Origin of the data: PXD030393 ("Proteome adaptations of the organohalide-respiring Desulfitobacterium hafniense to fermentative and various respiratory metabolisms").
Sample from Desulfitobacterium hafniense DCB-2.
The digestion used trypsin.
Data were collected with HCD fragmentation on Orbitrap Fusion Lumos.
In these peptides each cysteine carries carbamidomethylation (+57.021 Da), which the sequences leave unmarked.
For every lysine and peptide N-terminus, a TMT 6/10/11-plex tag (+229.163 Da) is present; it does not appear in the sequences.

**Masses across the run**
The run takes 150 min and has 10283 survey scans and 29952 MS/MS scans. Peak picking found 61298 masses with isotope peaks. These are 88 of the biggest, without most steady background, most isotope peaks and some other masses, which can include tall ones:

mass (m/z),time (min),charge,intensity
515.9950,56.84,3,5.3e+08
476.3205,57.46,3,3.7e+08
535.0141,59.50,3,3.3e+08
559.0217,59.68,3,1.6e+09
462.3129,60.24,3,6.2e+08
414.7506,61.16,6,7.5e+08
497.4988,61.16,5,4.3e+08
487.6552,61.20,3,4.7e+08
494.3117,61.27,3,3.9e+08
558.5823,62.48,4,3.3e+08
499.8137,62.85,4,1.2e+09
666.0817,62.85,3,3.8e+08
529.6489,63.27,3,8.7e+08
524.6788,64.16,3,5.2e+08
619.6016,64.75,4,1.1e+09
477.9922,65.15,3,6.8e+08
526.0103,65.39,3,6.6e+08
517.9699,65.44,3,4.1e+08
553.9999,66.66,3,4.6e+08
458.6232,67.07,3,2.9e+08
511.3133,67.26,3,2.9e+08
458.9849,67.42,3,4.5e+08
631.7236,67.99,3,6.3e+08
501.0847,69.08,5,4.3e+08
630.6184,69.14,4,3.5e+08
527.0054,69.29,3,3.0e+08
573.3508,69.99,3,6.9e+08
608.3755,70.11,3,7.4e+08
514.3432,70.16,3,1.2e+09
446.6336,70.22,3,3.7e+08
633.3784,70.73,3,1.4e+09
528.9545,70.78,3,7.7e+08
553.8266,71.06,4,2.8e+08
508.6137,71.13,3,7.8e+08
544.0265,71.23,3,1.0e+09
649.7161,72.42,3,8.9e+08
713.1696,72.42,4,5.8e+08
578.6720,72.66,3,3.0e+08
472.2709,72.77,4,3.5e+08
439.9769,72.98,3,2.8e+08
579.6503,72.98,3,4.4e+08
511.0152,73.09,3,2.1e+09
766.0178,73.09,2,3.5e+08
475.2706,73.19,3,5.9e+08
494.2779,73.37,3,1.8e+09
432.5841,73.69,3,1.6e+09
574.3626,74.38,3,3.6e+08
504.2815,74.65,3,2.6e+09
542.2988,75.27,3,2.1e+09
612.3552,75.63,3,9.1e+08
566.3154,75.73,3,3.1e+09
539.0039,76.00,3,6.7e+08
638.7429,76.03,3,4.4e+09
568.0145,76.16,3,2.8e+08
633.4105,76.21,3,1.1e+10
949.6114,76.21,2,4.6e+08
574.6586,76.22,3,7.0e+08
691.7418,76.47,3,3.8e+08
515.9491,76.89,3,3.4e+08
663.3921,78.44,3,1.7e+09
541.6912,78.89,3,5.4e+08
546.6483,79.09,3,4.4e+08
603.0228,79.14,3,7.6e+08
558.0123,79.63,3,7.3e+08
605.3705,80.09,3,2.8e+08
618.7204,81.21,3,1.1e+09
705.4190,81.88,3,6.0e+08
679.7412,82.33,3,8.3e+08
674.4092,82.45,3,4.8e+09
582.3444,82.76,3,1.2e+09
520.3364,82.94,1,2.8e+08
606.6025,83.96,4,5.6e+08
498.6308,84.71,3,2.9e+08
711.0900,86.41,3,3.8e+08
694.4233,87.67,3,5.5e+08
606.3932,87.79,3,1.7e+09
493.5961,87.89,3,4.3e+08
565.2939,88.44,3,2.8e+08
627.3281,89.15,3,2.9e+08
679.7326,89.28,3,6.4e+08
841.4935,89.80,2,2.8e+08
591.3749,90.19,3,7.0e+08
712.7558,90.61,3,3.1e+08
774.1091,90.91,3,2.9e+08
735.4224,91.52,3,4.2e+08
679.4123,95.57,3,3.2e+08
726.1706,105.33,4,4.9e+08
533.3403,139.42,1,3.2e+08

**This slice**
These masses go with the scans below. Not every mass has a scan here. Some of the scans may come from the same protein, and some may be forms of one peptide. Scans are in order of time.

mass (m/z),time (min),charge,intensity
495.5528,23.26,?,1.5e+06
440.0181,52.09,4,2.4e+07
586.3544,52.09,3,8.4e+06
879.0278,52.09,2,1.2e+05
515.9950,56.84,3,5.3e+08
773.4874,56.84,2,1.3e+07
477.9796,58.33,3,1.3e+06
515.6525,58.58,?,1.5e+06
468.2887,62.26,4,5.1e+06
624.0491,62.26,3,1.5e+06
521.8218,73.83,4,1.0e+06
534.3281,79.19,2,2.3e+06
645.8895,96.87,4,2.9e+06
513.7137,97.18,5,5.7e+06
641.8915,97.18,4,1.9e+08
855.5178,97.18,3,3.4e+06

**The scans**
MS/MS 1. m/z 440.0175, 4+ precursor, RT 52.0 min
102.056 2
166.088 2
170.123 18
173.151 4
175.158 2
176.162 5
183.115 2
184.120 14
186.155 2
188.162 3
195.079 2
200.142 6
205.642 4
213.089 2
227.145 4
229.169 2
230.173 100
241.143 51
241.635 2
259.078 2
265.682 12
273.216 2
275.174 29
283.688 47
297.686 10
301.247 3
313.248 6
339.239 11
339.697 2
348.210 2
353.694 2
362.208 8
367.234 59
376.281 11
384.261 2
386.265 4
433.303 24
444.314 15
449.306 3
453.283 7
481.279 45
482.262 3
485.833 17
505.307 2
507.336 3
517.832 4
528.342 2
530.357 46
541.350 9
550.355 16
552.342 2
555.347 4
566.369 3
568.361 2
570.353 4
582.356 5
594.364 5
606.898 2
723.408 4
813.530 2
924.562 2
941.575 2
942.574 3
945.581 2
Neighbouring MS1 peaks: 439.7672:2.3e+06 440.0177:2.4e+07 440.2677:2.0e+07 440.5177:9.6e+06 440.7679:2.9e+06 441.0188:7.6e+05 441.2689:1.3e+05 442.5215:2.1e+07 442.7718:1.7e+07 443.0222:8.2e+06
Annotation:
mz,ion
376.281,y1 +K
433.303,y2 +G
530.357,y3 +P
265.682,y3(2+)
444.314,y4(2+) +K
517.832,y5(2+) +M[Oxidation]
582.356,y6(2+) +E
367.234,b1 +H
184.120,b1(2+)
481.279,b2 +N
241.143,b2(2+)
594.364,b3 +I
297.686,b3(2+)
723.408,b4 +E
362.208,b4(2+)
485.833,y5-CH4SO(2+)
550.355,y6-CH4SO(2+)
353.694,b4-NH3(2+)
339.239,a1
453.283,a2
566.369,a3
505.307,internal M[Oxidation]K
102.056,imm. E
230.173,intact tag
Assignment: HNIEM[Oxidation]KPGK
Certainty: 0.99

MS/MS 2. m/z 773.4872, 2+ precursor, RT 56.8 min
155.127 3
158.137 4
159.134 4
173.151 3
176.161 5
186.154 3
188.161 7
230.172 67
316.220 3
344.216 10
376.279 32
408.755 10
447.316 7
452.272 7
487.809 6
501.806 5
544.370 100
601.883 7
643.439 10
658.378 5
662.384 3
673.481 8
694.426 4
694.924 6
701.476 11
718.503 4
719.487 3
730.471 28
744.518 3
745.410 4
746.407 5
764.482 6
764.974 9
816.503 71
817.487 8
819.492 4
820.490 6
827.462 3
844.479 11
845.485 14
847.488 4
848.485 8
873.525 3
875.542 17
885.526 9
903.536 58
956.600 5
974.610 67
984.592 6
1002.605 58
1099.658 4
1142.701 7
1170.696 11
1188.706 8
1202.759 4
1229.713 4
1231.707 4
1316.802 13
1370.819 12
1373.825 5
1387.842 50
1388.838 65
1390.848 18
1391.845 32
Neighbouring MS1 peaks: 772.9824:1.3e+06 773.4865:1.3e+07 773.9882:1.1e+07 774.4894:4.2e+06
Annotation:
mz,ion
376.279,y1 +K
447.316,y2 +A
544.370,y3 +P
643.439,y4 +V
730.471,y5 +S
1202.759,y7 +KD
601.883,y7(2+)
344.216,b1 +N
701.476,b2 +K
816.503,b3 +D
903.536,b4 +S
452.272,b4(2+)
1002.605,b5 +V
501.806,b5(2+)
1099.658,b6 +P
1170.696,b7 +A
885.526,b4-H2O
984.592,b5-H2O
316.220,a1
673.481,a2
875.542,a4
974.610,a5
1142.701,a7
764.482,parent-H2O(2+)
764.974,parent-NH3(2+)
230.172,intact tag
Assignment: NKDSVPAK
Certainty: 0.99

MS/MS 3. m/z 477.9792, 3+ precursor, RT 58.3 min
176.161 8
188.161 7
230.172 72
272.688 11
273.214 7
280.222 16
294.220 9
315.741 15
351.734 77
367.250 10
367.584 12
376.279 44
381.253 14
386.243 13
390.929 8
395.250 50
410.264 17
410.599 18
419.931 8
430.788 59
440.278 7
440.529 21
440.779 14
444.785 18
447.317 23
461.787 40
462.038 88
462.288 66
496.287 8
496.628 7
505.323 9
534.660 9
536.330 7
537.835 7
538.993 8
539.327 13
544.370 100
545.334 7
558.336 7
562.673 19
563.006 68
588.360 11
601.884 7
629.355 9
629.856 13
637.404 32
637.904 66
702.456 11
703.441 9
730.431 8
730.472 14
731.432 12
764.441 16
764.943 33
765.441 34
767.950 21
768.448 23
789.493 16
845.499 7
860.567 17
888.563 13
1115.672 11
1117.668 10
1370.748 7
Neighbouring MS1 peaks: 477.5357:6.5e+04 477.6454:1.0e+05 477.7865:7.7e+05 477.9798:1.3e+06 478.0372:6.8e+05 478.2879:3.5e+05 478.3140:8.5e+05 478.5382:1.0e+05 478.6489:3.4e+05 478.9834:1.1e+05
Relative to scan 2, this peptide measures about 114.04 Da lighter. Shared peaks include scan 2's y1, y2, y3 and y5. Shifted by that mass, divided by the ion's charge: that scan's b3 to 702.456 (b2 here), b4 to 789.493 (b3 here), b4(2+) to 395.250 (b3(2+) here), b5 to 888.563 (b4 here), b5(2+) to 444.785 (b4(2+) here).
Annotation:
mz,ion
376.279,y1 +K
447.317,y2 +A
544.370,y3 +P
272.688,y3(2+)
730.472,y5 +SV
845.499,y6 +D
294.220,b1(2+) +K
702.456,b2 +D
351.734,b2(2+)
789.493,b3 +S
395.250,b3(2+)
888.563,b4 +V
444.785,b4(2+)
386.243,b3-H2O(2+)
860.567,a4
230.172,intact tag
Assignment: KDSVPAK
Certainty: 0.99

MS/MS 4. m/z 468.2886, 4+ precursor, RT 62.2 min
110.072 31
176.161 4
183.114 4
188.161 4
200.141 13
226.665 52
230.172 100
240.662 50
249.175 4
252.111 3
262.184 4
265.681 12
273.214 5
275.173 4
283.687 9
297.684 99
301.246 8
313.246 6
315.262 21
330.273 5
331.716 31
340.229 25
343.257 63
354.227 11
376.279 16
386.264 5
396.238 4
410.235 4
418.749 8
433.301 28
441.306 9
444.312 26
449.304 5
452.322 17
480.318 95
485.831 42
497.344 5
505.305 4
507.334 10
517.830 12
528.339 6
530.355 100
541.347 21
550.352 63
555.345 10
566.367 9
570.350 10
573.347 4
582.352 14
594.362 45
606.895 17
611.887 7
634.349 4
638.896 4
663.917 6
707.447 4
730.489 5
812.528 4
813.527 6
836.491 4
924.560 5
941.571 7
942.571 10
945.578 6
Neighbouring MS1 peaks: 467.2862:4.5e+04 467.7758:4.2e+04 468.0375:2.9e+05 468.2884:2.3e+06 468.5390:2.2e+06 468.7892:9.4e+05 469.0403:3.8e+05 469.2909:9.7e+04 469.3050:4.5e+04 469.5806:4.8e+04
Relative to scan 1, this peptide measures about 113.08 Da heavier. Recurring here: scan 1's y1, y2, y3, y3(2+), y4(2+), y5(2+) and y6(2+). Shifted by that mass, divided by the ion's charge: that scan's b1 to 480.318 (b2 here), b1(2+) to 240.662 (b2(2+) here), b2 to 594.362 (b3 here), b2(2+) to 297.684 (b3(2+) here), b3 to 707.447 (b4 here).
Annotation:
mz,ion
376.279,y1 +K
433.301,y2 +G
530.355,y3 +P
265.681,y3(2+)
444.312,y4(2+) +K
517.830,y5(2+) +M[Oxidation]
582.352,y6(2+) +E
638.896,y7(2+) +I
343.257,b1 +L
480.318,b2 +H
240.662,b2(2+)
594.362,b3 +N
297.684,b3(2+)
707.447,b4 +I
354.227,b4(2+)
836.491,b5 +E
418.749,b5(2+)
485.831,y5-CH4SO(2+)
550.352,y6-CH4SO(2+)
573.347,y6-H2O(2+)
606.895,y7-CH4SO(2+)
410.235,b5-NH3(2+)
315.262,a1
452.322,a2
566.367,a3
252.111,internal HN
505.305,internal M[Oxidation]K
634.349,internal EM[Oxidation]K
110.072,imm. H
230.172,intact tag
Assignment: LHNIEM[Oxidation]KPGK
Certainty: 0.99

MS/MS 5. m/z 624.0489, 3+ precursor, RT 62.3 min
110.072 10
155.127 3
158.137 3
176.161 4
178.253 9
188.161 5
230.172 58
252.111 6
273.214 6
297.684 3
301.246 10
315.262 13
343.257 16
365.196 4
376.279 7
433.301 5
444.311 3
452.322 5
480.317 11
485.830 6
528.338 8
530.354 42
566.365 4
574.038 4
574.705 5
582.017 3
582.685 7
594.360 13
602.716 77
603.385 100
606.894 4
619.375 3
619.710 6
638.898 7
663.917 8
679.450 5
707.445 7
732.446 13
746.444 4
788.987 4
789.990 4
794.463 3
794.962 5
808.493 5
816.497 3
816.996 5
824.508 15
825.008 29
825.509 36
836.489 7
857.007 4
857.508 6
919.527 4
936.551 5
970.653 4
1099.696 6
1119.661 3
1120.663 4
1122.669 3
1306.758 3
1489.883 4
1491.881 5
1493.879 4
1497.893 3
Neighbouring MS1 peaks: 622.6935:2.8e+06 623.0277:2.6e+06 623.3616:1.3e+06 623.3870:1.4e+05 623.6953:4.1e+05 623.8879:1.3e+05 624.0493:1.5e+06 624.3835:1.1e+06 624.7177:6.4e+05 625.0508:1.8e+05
The same neutral mass as scan 4, in a different charge state and at about the same time. Shared peaks include that scan's b3(2+), b4, b5, y1, y2, y3, y4(2+) and y7(2+).
Annotation:
mz,ion
376.279,y1 +K
433.301,y2 +G
530.354,y3 +P
444.311,y4(2+) +K
638.898,y7(2+) +IEM[Oxidation]
343.257,b1 +L
480.317,b2 +H
594.360,b3 +N
297.684,b3(2+)
707.445,b4 +I
836.489,b5 +E
970.653,y5-CH4SO
1099.696,y6-CH4SO
606.894,y7-CH4SO(2+)
919.527,b6-CH4SO
315.262,a1
452.322,a2
566.365,a3
679.450,a4
808.493,a5
602.716,parent-CH4SO(3+)
365.196,internal HNI
110.072,imm. H
230.172,intact tag
Assignment: LHNIEM[Oxidation]KPGK
Certainty: 0.99

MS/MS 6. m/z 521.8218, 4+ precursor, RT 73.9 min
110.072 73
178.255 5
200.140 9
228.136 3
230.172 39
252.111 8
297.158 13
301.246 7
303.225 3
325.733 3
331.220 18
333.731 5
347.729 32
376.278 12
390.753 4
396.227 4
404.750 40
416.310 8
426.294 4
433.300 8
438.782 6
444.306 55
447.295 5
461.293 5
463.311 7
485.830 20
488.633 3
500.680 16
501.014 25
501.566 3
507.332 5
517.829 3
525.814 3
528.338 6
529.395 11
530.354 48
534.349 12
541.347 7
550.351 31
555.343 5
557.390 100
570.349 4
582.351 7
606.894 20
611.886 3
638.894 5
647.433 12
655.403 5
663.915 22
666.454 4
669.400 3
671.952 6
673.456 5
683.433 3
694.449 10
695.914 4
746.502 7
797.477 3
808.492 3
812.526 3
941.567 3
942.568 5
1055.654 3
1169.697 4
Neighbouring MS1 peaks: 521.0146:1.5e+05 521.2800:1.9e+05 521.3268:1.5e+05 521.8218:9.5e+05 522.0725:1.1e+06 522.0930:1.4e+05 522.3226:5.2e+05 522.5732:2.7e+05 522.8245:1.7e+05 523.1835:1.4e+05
Compared with scan 4, the neutral mass is about 214.13 Da heavier. The peaks in common include scan 4's y1, y2, y3, y5(2+), y6(2+) and y7(2+). Moved by the same mass, divided by the ion's charge: that scan's b1 to 557.390 (b3 here), b2 to 694.449 (b4 here), b2(2+) to 347.729 (b4(2+) here), b3 to 808.492 (b5 here), b3(2+) to 404.750 (b5(2+) here).
Annotation:
mz,ion
376.278,y1 +K
433.300,y2 +G
530.354,y3 +P
517.829,y5(2+) +M[Oxidation]K
582.351,y6(2+) +E
638.894,y7(2+) +I
695.914,y8(2+) +N
331.220,b1 +T
444.306,b2 +L
557.390,b3 +L
694.449,b4 +H
347.729,b4(2+)
808.492,b5 +N
404.750,b5(2+)
461.293,b6(2+) +I
525.814,b7(2+) +E
485.830,y5-CH4SO(2+)
550.351,y6-CH4SO(2+)
606.894,y7-CH4SO(2+)
663.915,y8-CH4SO(2+)
426.294,b2-H2O
303.225,a1
416.310,a2
529.395,a3
666.454,a4
200.140,internal NI-CO
228.136,internal NI
252.111,internal HN
110.072,imm. H
230.172,intact tag
Assignment: TLLHNIEM[Oxidation]KPGK
Certainty: 0.95
Next best: TLLHNIEMKP[Oxidation]GK (0.05)
The peaks do not settle the modification site.

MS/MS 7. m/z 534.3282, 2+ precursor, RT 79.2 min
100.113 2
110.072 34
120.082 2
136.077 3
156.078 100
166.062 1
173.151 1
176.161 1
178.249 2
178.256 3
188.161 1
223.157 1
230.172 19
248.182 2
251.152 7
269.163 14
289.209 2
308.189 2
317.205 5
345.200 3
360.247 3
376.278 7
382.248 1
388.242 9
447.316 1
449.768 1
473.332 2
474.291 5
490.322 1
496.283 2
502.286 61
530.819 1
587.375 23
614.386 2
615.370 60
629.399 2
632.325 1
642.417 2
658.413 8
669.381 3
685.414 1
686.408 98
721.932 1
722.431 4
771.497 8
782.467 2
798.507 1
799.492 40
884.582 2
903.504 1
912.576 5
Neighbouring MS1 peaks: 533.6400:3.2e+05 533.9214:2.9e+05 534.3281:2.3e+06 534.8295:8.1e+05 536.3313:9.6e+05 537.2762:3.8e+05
Annotation:
mz,ion
156.078,y1 +H
269.163,y2 +L
382.248,y3 +L
317.205,b1 +S
388.242,b2 +A
502.286,b3 +N
615.370,b4 +I
686.408,b5 +A
799.492,b6 +L
912.576,b7 +L
251.152,y2-H2O
669.381,b5-NH3
782.467,b6-NH3
289.209,a1
360.247,a2
474.291,a3
587.375,a4
658.413,a5
771.497,a6
884.582,a7
110.072,imm. H
230.172,intact tag
Assignment: SANIALLH
Certainty: 0.99

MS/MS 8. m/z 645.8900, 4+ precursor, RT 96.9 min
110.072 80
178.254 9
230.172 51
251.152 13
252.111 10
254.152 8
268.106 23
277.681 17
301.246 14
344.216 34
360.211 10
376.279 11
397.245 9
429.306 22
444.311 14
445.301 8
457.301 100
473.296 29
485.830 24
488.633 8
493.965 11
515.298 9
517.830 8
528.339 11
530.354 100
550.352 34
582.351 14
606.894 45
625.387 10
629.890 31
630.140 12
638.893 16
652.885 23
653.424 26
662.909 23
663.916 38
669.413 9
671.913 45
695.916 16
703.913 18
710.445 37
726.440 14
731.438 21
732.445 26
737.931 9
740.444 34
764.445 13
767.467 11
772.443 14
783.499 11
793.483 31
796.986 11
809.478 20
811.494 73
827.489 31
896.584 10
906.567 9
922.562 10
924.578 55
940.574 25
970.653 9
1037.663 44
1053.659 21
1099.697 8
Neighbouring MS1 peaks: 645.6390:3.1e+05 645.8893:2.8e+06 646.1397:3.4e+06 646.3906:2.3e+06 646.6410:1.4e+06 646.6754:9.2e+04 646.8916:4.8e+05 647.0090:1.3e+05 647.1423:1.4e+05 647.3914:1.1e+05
Against scan 6, this peptide measures about 496.27 Da heavier. Shared peaks include that scan's y1, y3, y5(2+), y6(2+), y7(2+) and y8(2+). Moved by the same mass, divided by the ion's charge: that scan's b5(2+) to 652.885 (b10(2+) here).
Annotation:
mz,ion
376.279,y1 +K
530.354,y3 +PG
444.311,y4(2+) +K
517.830,y5(2+) +M[Oxidation]
582.351,y6(2+) +E
638.893,y7(2+) +I
695.916,y8(2+) +N
772.443,y9(2+) +H[Oxidation]
515.298,y9(3+)
344.216,b1 +N
457.301,b2 +I
653.424,b4 +PV
710.445,b5 +G
811.494,b6 +T
924.578,b7 +L
1037.663,b8 +L
652.885,b10(2+) +H[Oxidation]N
970.653,y5-CH4SO
485.830,y5-CH4SO(2+)
1099.697,y6-CH4SO
550.352,y6-CH4SO(2+)
606.894,y7-CH4SO(2+)
629.890,y7-H2O(2+)
663.916,y8-CH4SO(2+)
740.444,y9-CH4SO(2+)
793.483,b6-H2O
906.567,b7-H2O
429.306,a2
783.499,a6
896.584,a7
254.152,internal PVG
268.106,internal H[Oxidation]N
110.072,imm. H
230.172,intact tag
Assignment: NIPVGTLLH[Oxidation]NIEM[Oxidation]KPGK
Certainty: 0.70

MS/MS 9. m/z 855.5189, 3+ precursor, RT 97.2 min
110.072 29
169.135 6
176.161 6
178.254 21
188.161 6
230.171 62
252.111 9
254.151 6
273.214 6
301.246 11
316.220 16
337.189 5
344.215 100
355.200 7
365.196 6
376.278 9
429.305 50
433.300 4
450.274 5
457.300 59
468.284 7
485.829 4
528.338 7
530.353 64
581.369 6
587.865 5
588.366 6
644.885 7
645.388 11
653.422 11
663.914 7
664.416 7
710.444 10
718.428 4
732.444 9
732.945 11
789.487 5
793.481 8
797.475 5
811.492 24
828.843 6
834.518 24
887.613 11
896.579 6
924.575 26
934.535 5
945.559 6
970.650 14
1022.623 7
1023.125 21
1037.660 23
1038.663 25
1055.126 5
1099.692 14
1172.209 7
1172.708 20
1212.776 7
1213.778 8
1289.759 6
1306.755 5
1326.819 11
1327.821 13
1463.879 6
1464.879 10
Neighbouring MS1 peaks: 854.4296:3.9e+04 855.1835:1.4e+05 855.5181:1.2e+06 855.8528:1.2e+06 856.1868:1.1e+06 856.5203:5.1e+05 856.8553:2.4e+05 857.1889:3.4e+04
Against scan 6, this peptide measures about 480.28 Da heavier. Recurring here: that scan's y1, y2 and y3. Shifted by that mass, divided by the ion's charge: that scan's b1 to 811.492 (b6 here), b2 to 924.575 (b7 here), b3 to 1037.660 (b8 here), b4(2+) to 587.865 (b9(2+) here), b5(2+) to 644.885 (b10(2+) here).
Annotation:
mz,ion
376.278,y1 +K
433.300,y2 +G
530.353,y3 +P
887.613,y4 +K
344.215,b1 +N
457.300,b2 +I
653.422,b4 +PV
710.444,b5 +G
811.492,b6 +T
924.575,b7 +L
1037.660,b8 +L
587.865,b9(2+) +H
644.885,b10(2+) +N
970.650,y5-CH4SO
1099.692,y6-CH4SO
1212.776,y7-CH4SO
1326.819,y8-CH4SO
1463.879,y9-CH4SO
793.481,b6-H2O
316.220,a1
429.305,a2
896.579,a7
252.111,internal HN
254.151,internal PVG
355.200,internal PVGT
365.196,internal LHN
468.284,internal PVGTL
581.369,internal PVGTLL
110.072,imm. H
230.171,intact tag
588.366,b9(2+) isotope
1038.663,b8 isotope
1213.778,y7-CH4SO isotope
1327.821,y8-CH4SO isotope
1464.879,y9-CH4SO isotope
Assignment: NIPVGTLLHNIEM[Oxidation]KPGK
Certainty: 0.99

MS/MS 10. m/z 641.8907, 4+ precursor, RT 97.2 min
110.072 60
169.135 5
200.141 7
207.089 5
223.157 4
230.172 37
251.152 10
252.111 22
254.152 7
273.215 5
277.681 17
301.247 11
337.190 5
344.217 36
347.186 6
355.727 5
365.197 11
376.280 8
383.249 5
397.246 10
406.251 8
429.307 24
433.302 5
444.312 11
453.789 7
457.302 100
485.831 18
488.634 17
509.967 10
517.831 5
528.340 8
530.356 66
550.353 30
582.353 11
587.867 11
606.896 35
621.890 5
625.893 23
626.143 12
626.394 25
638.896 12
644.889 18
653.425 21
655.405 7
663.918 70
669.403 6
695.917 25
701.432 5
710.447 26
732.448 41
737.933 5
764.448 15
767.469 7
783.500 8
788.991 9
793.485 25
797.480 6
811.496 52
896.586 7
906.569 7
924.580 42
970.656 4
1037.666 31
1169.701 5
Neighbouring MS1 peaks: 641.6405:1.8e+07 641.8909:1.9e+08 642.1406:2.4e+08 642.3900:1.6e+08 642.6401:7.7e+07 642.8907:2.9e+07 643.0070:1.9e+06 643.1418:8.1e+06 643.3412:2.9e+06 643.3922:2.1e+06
The same neutral mass as scan 9, in a different charge state and at about the same time. Shared peaks include scan 9's b6, b7, b8, b9(2+), b10(2+), y1, y2 and y3.
Annotation:
mz,ion
376.280,y1 +K
433.302,y2 +G
530.356,y3 +P
444.312,y4(2+) +K
517.831,y5(2+) +M[Oxidation]
582.353,y6(2+) +E
638.896,y7(2+) +I
695.917,y8(2+) +N
764.448,y9(2+) +H
509.967,y9(3+)
344.217,b1 +N
457.302,b2 +I
653.425,b4 +PV
710.447,b5 +G
811.496,b6 +T
924.580,b7 +L
1037.666,b8 +L
587.867,b9(2+) +H
644.889,b10(2+) +N
701.432,b11(2+) +I
970.656,y5-CH4SO
485.831,y5-CH4SO(2+)
550.353,y6-CH4SO(2+)
606.896,y7-CH4SO(2+)
663.918,y8-CH4SO(2+)
732.448,y9-CH4SO(2+)
793.485,b6-H2O
906.569,b7-H2O
429.307,a2
783.500,a6
896.586,a7
625.893,parent-CH4SO(4+)
223.157,internal LH-CO
251.152,internal LH
252.111,internal HN
254.152,internal PVG
365.197,internal LHN
110.072,imm. H
230.172,intact tag
626.143,parent-CH4SO(4+) isotope
626.394,parent-CH4SO(4+) 2nd isotope
Assignment: NIPVGTLLHNIEM[Oxidation]KPGK
Certainty: 0.99

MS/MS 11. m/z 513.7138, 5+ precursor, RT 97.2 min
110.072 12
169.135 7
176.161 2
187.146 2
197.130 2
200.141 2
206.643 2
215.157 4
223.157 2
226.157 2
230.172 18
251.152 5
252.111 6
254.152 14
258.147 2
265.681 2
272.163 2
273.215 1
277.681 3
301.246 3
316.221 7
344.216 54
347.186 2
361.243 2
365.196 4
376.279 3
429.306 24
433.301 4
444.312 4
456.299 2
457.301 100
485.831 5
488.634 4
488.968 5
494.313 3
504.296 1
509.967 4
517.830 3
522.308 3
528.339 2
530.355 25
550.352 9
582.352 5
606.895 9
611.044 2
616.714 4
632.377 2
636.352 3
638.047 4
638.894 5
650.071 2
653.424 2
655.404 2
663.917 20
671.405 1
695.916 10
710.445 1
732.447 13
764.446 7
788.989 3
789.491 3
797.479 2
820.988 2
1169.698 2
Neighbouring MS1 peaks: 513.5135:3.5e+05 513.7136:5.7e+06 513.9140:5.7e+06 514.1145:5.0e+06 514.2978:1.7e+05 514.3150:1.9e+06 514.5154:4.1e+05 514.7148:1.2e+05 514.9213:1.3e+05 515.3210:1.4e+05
The same neutral mass as scan 10, at another charge and at about the same time. The peaks in common include that scan's y3, y4(2+), y5(2+), y6(2+), y7(2+), y8(2+), y9(2+) and y9(3+).
Annotation:
mz,ion
376.279,y1 +K
433.301,y2 +G
530.355,y3 +P
265.681,y3(2+)
444.312,y4(2+) +K
517.830,y5(2+) +M[Oxidation]
582.352,y6(2+) +E
638.894,y7(2+) +I
695.916,y8(2+) +N
764.446,y9(2+) +H
509.967,y9(3+)
820.988,y10(2+) +L
638.047,y13(3+) +GTL
344.216,b1 +N
457.301,b2 +I
653.424,b4 +PV
710.445,b5 +G
485.831,y5-CH4SO(2+)
550.352,y6-CH4SO(2+)
606.895,y7-CH4SO(2+)
663.917,y8-CH4SO(2+)
732.447,y9-CH4SO(2+)
788.989,y10-CH4SO(2+)
316.221,a1
429.306,a2
169.135,internal PV-CO
197.130,internal PV
223.157,internal LH-CO
251.152,internal LH
252.111,internal HN
254.152,internal PVG
258.147,internal VGT
272.163,internal GTL
365.196,internal LHN
110.072,imm. H
230.172,intact tag
789.491,y10-CH4SO(2+) isotope
Assignment: NIPVGTLLHNIEM[Oxidation]KPGK
Certainty: 0.99

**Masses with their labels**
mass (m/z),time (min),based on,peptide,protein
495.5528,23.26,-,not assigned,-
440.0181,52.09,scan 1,HNIEM[Oxidation]KPGK,rplB
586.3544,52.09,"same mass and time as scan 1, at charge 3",HNIEM[Oxidation]KPGK,rplB
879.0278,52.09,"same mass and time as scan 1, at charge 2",HNIEM[Oxidation]KPGK,rplB
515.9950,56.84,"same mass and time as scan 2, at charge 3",NKDSVPAK,rplB
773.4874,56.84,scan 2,NKDSVPAK,rplB
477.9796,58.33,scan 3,KDSVPAK,rplB
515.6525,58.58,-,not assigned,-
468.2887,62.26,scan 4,LHNIEM[Oxidation]KPGK,rplB
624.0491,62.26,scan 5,LHNIEM[Oxidation]KPGK,rplB
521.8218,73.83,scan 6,TLLHNIEM[Oxidation]KPGK (site uncertain),rplB
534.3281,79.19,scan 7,SANIALLH,rplB
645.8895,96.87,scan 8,NIPVGTLLH[Oxidation]NIEM[Oxidation]KPGK (uncertain),"rplB, if the peptide is right"
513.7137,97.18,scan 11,NIPVGTLLHNIEM[Oxidation]KPGK,rplB
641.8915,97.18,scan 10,NIPVGTLLHNIEM[Oxidation]KPGK,rplB
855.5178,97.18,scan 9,NIPVGTLLHNIEM[Oxidation]KPGK,rplB

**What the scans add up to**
- Scans 1, 2, 3, 4, 5, 6, 7, 9, 10 and 11: 7 peptides of Large ribosomal subunit protein uL2 (rplB, B8G1W9). These scans cover residues 70-77, 88-95 and 134-150 of its 276 residues. Scan 8 may belong here too.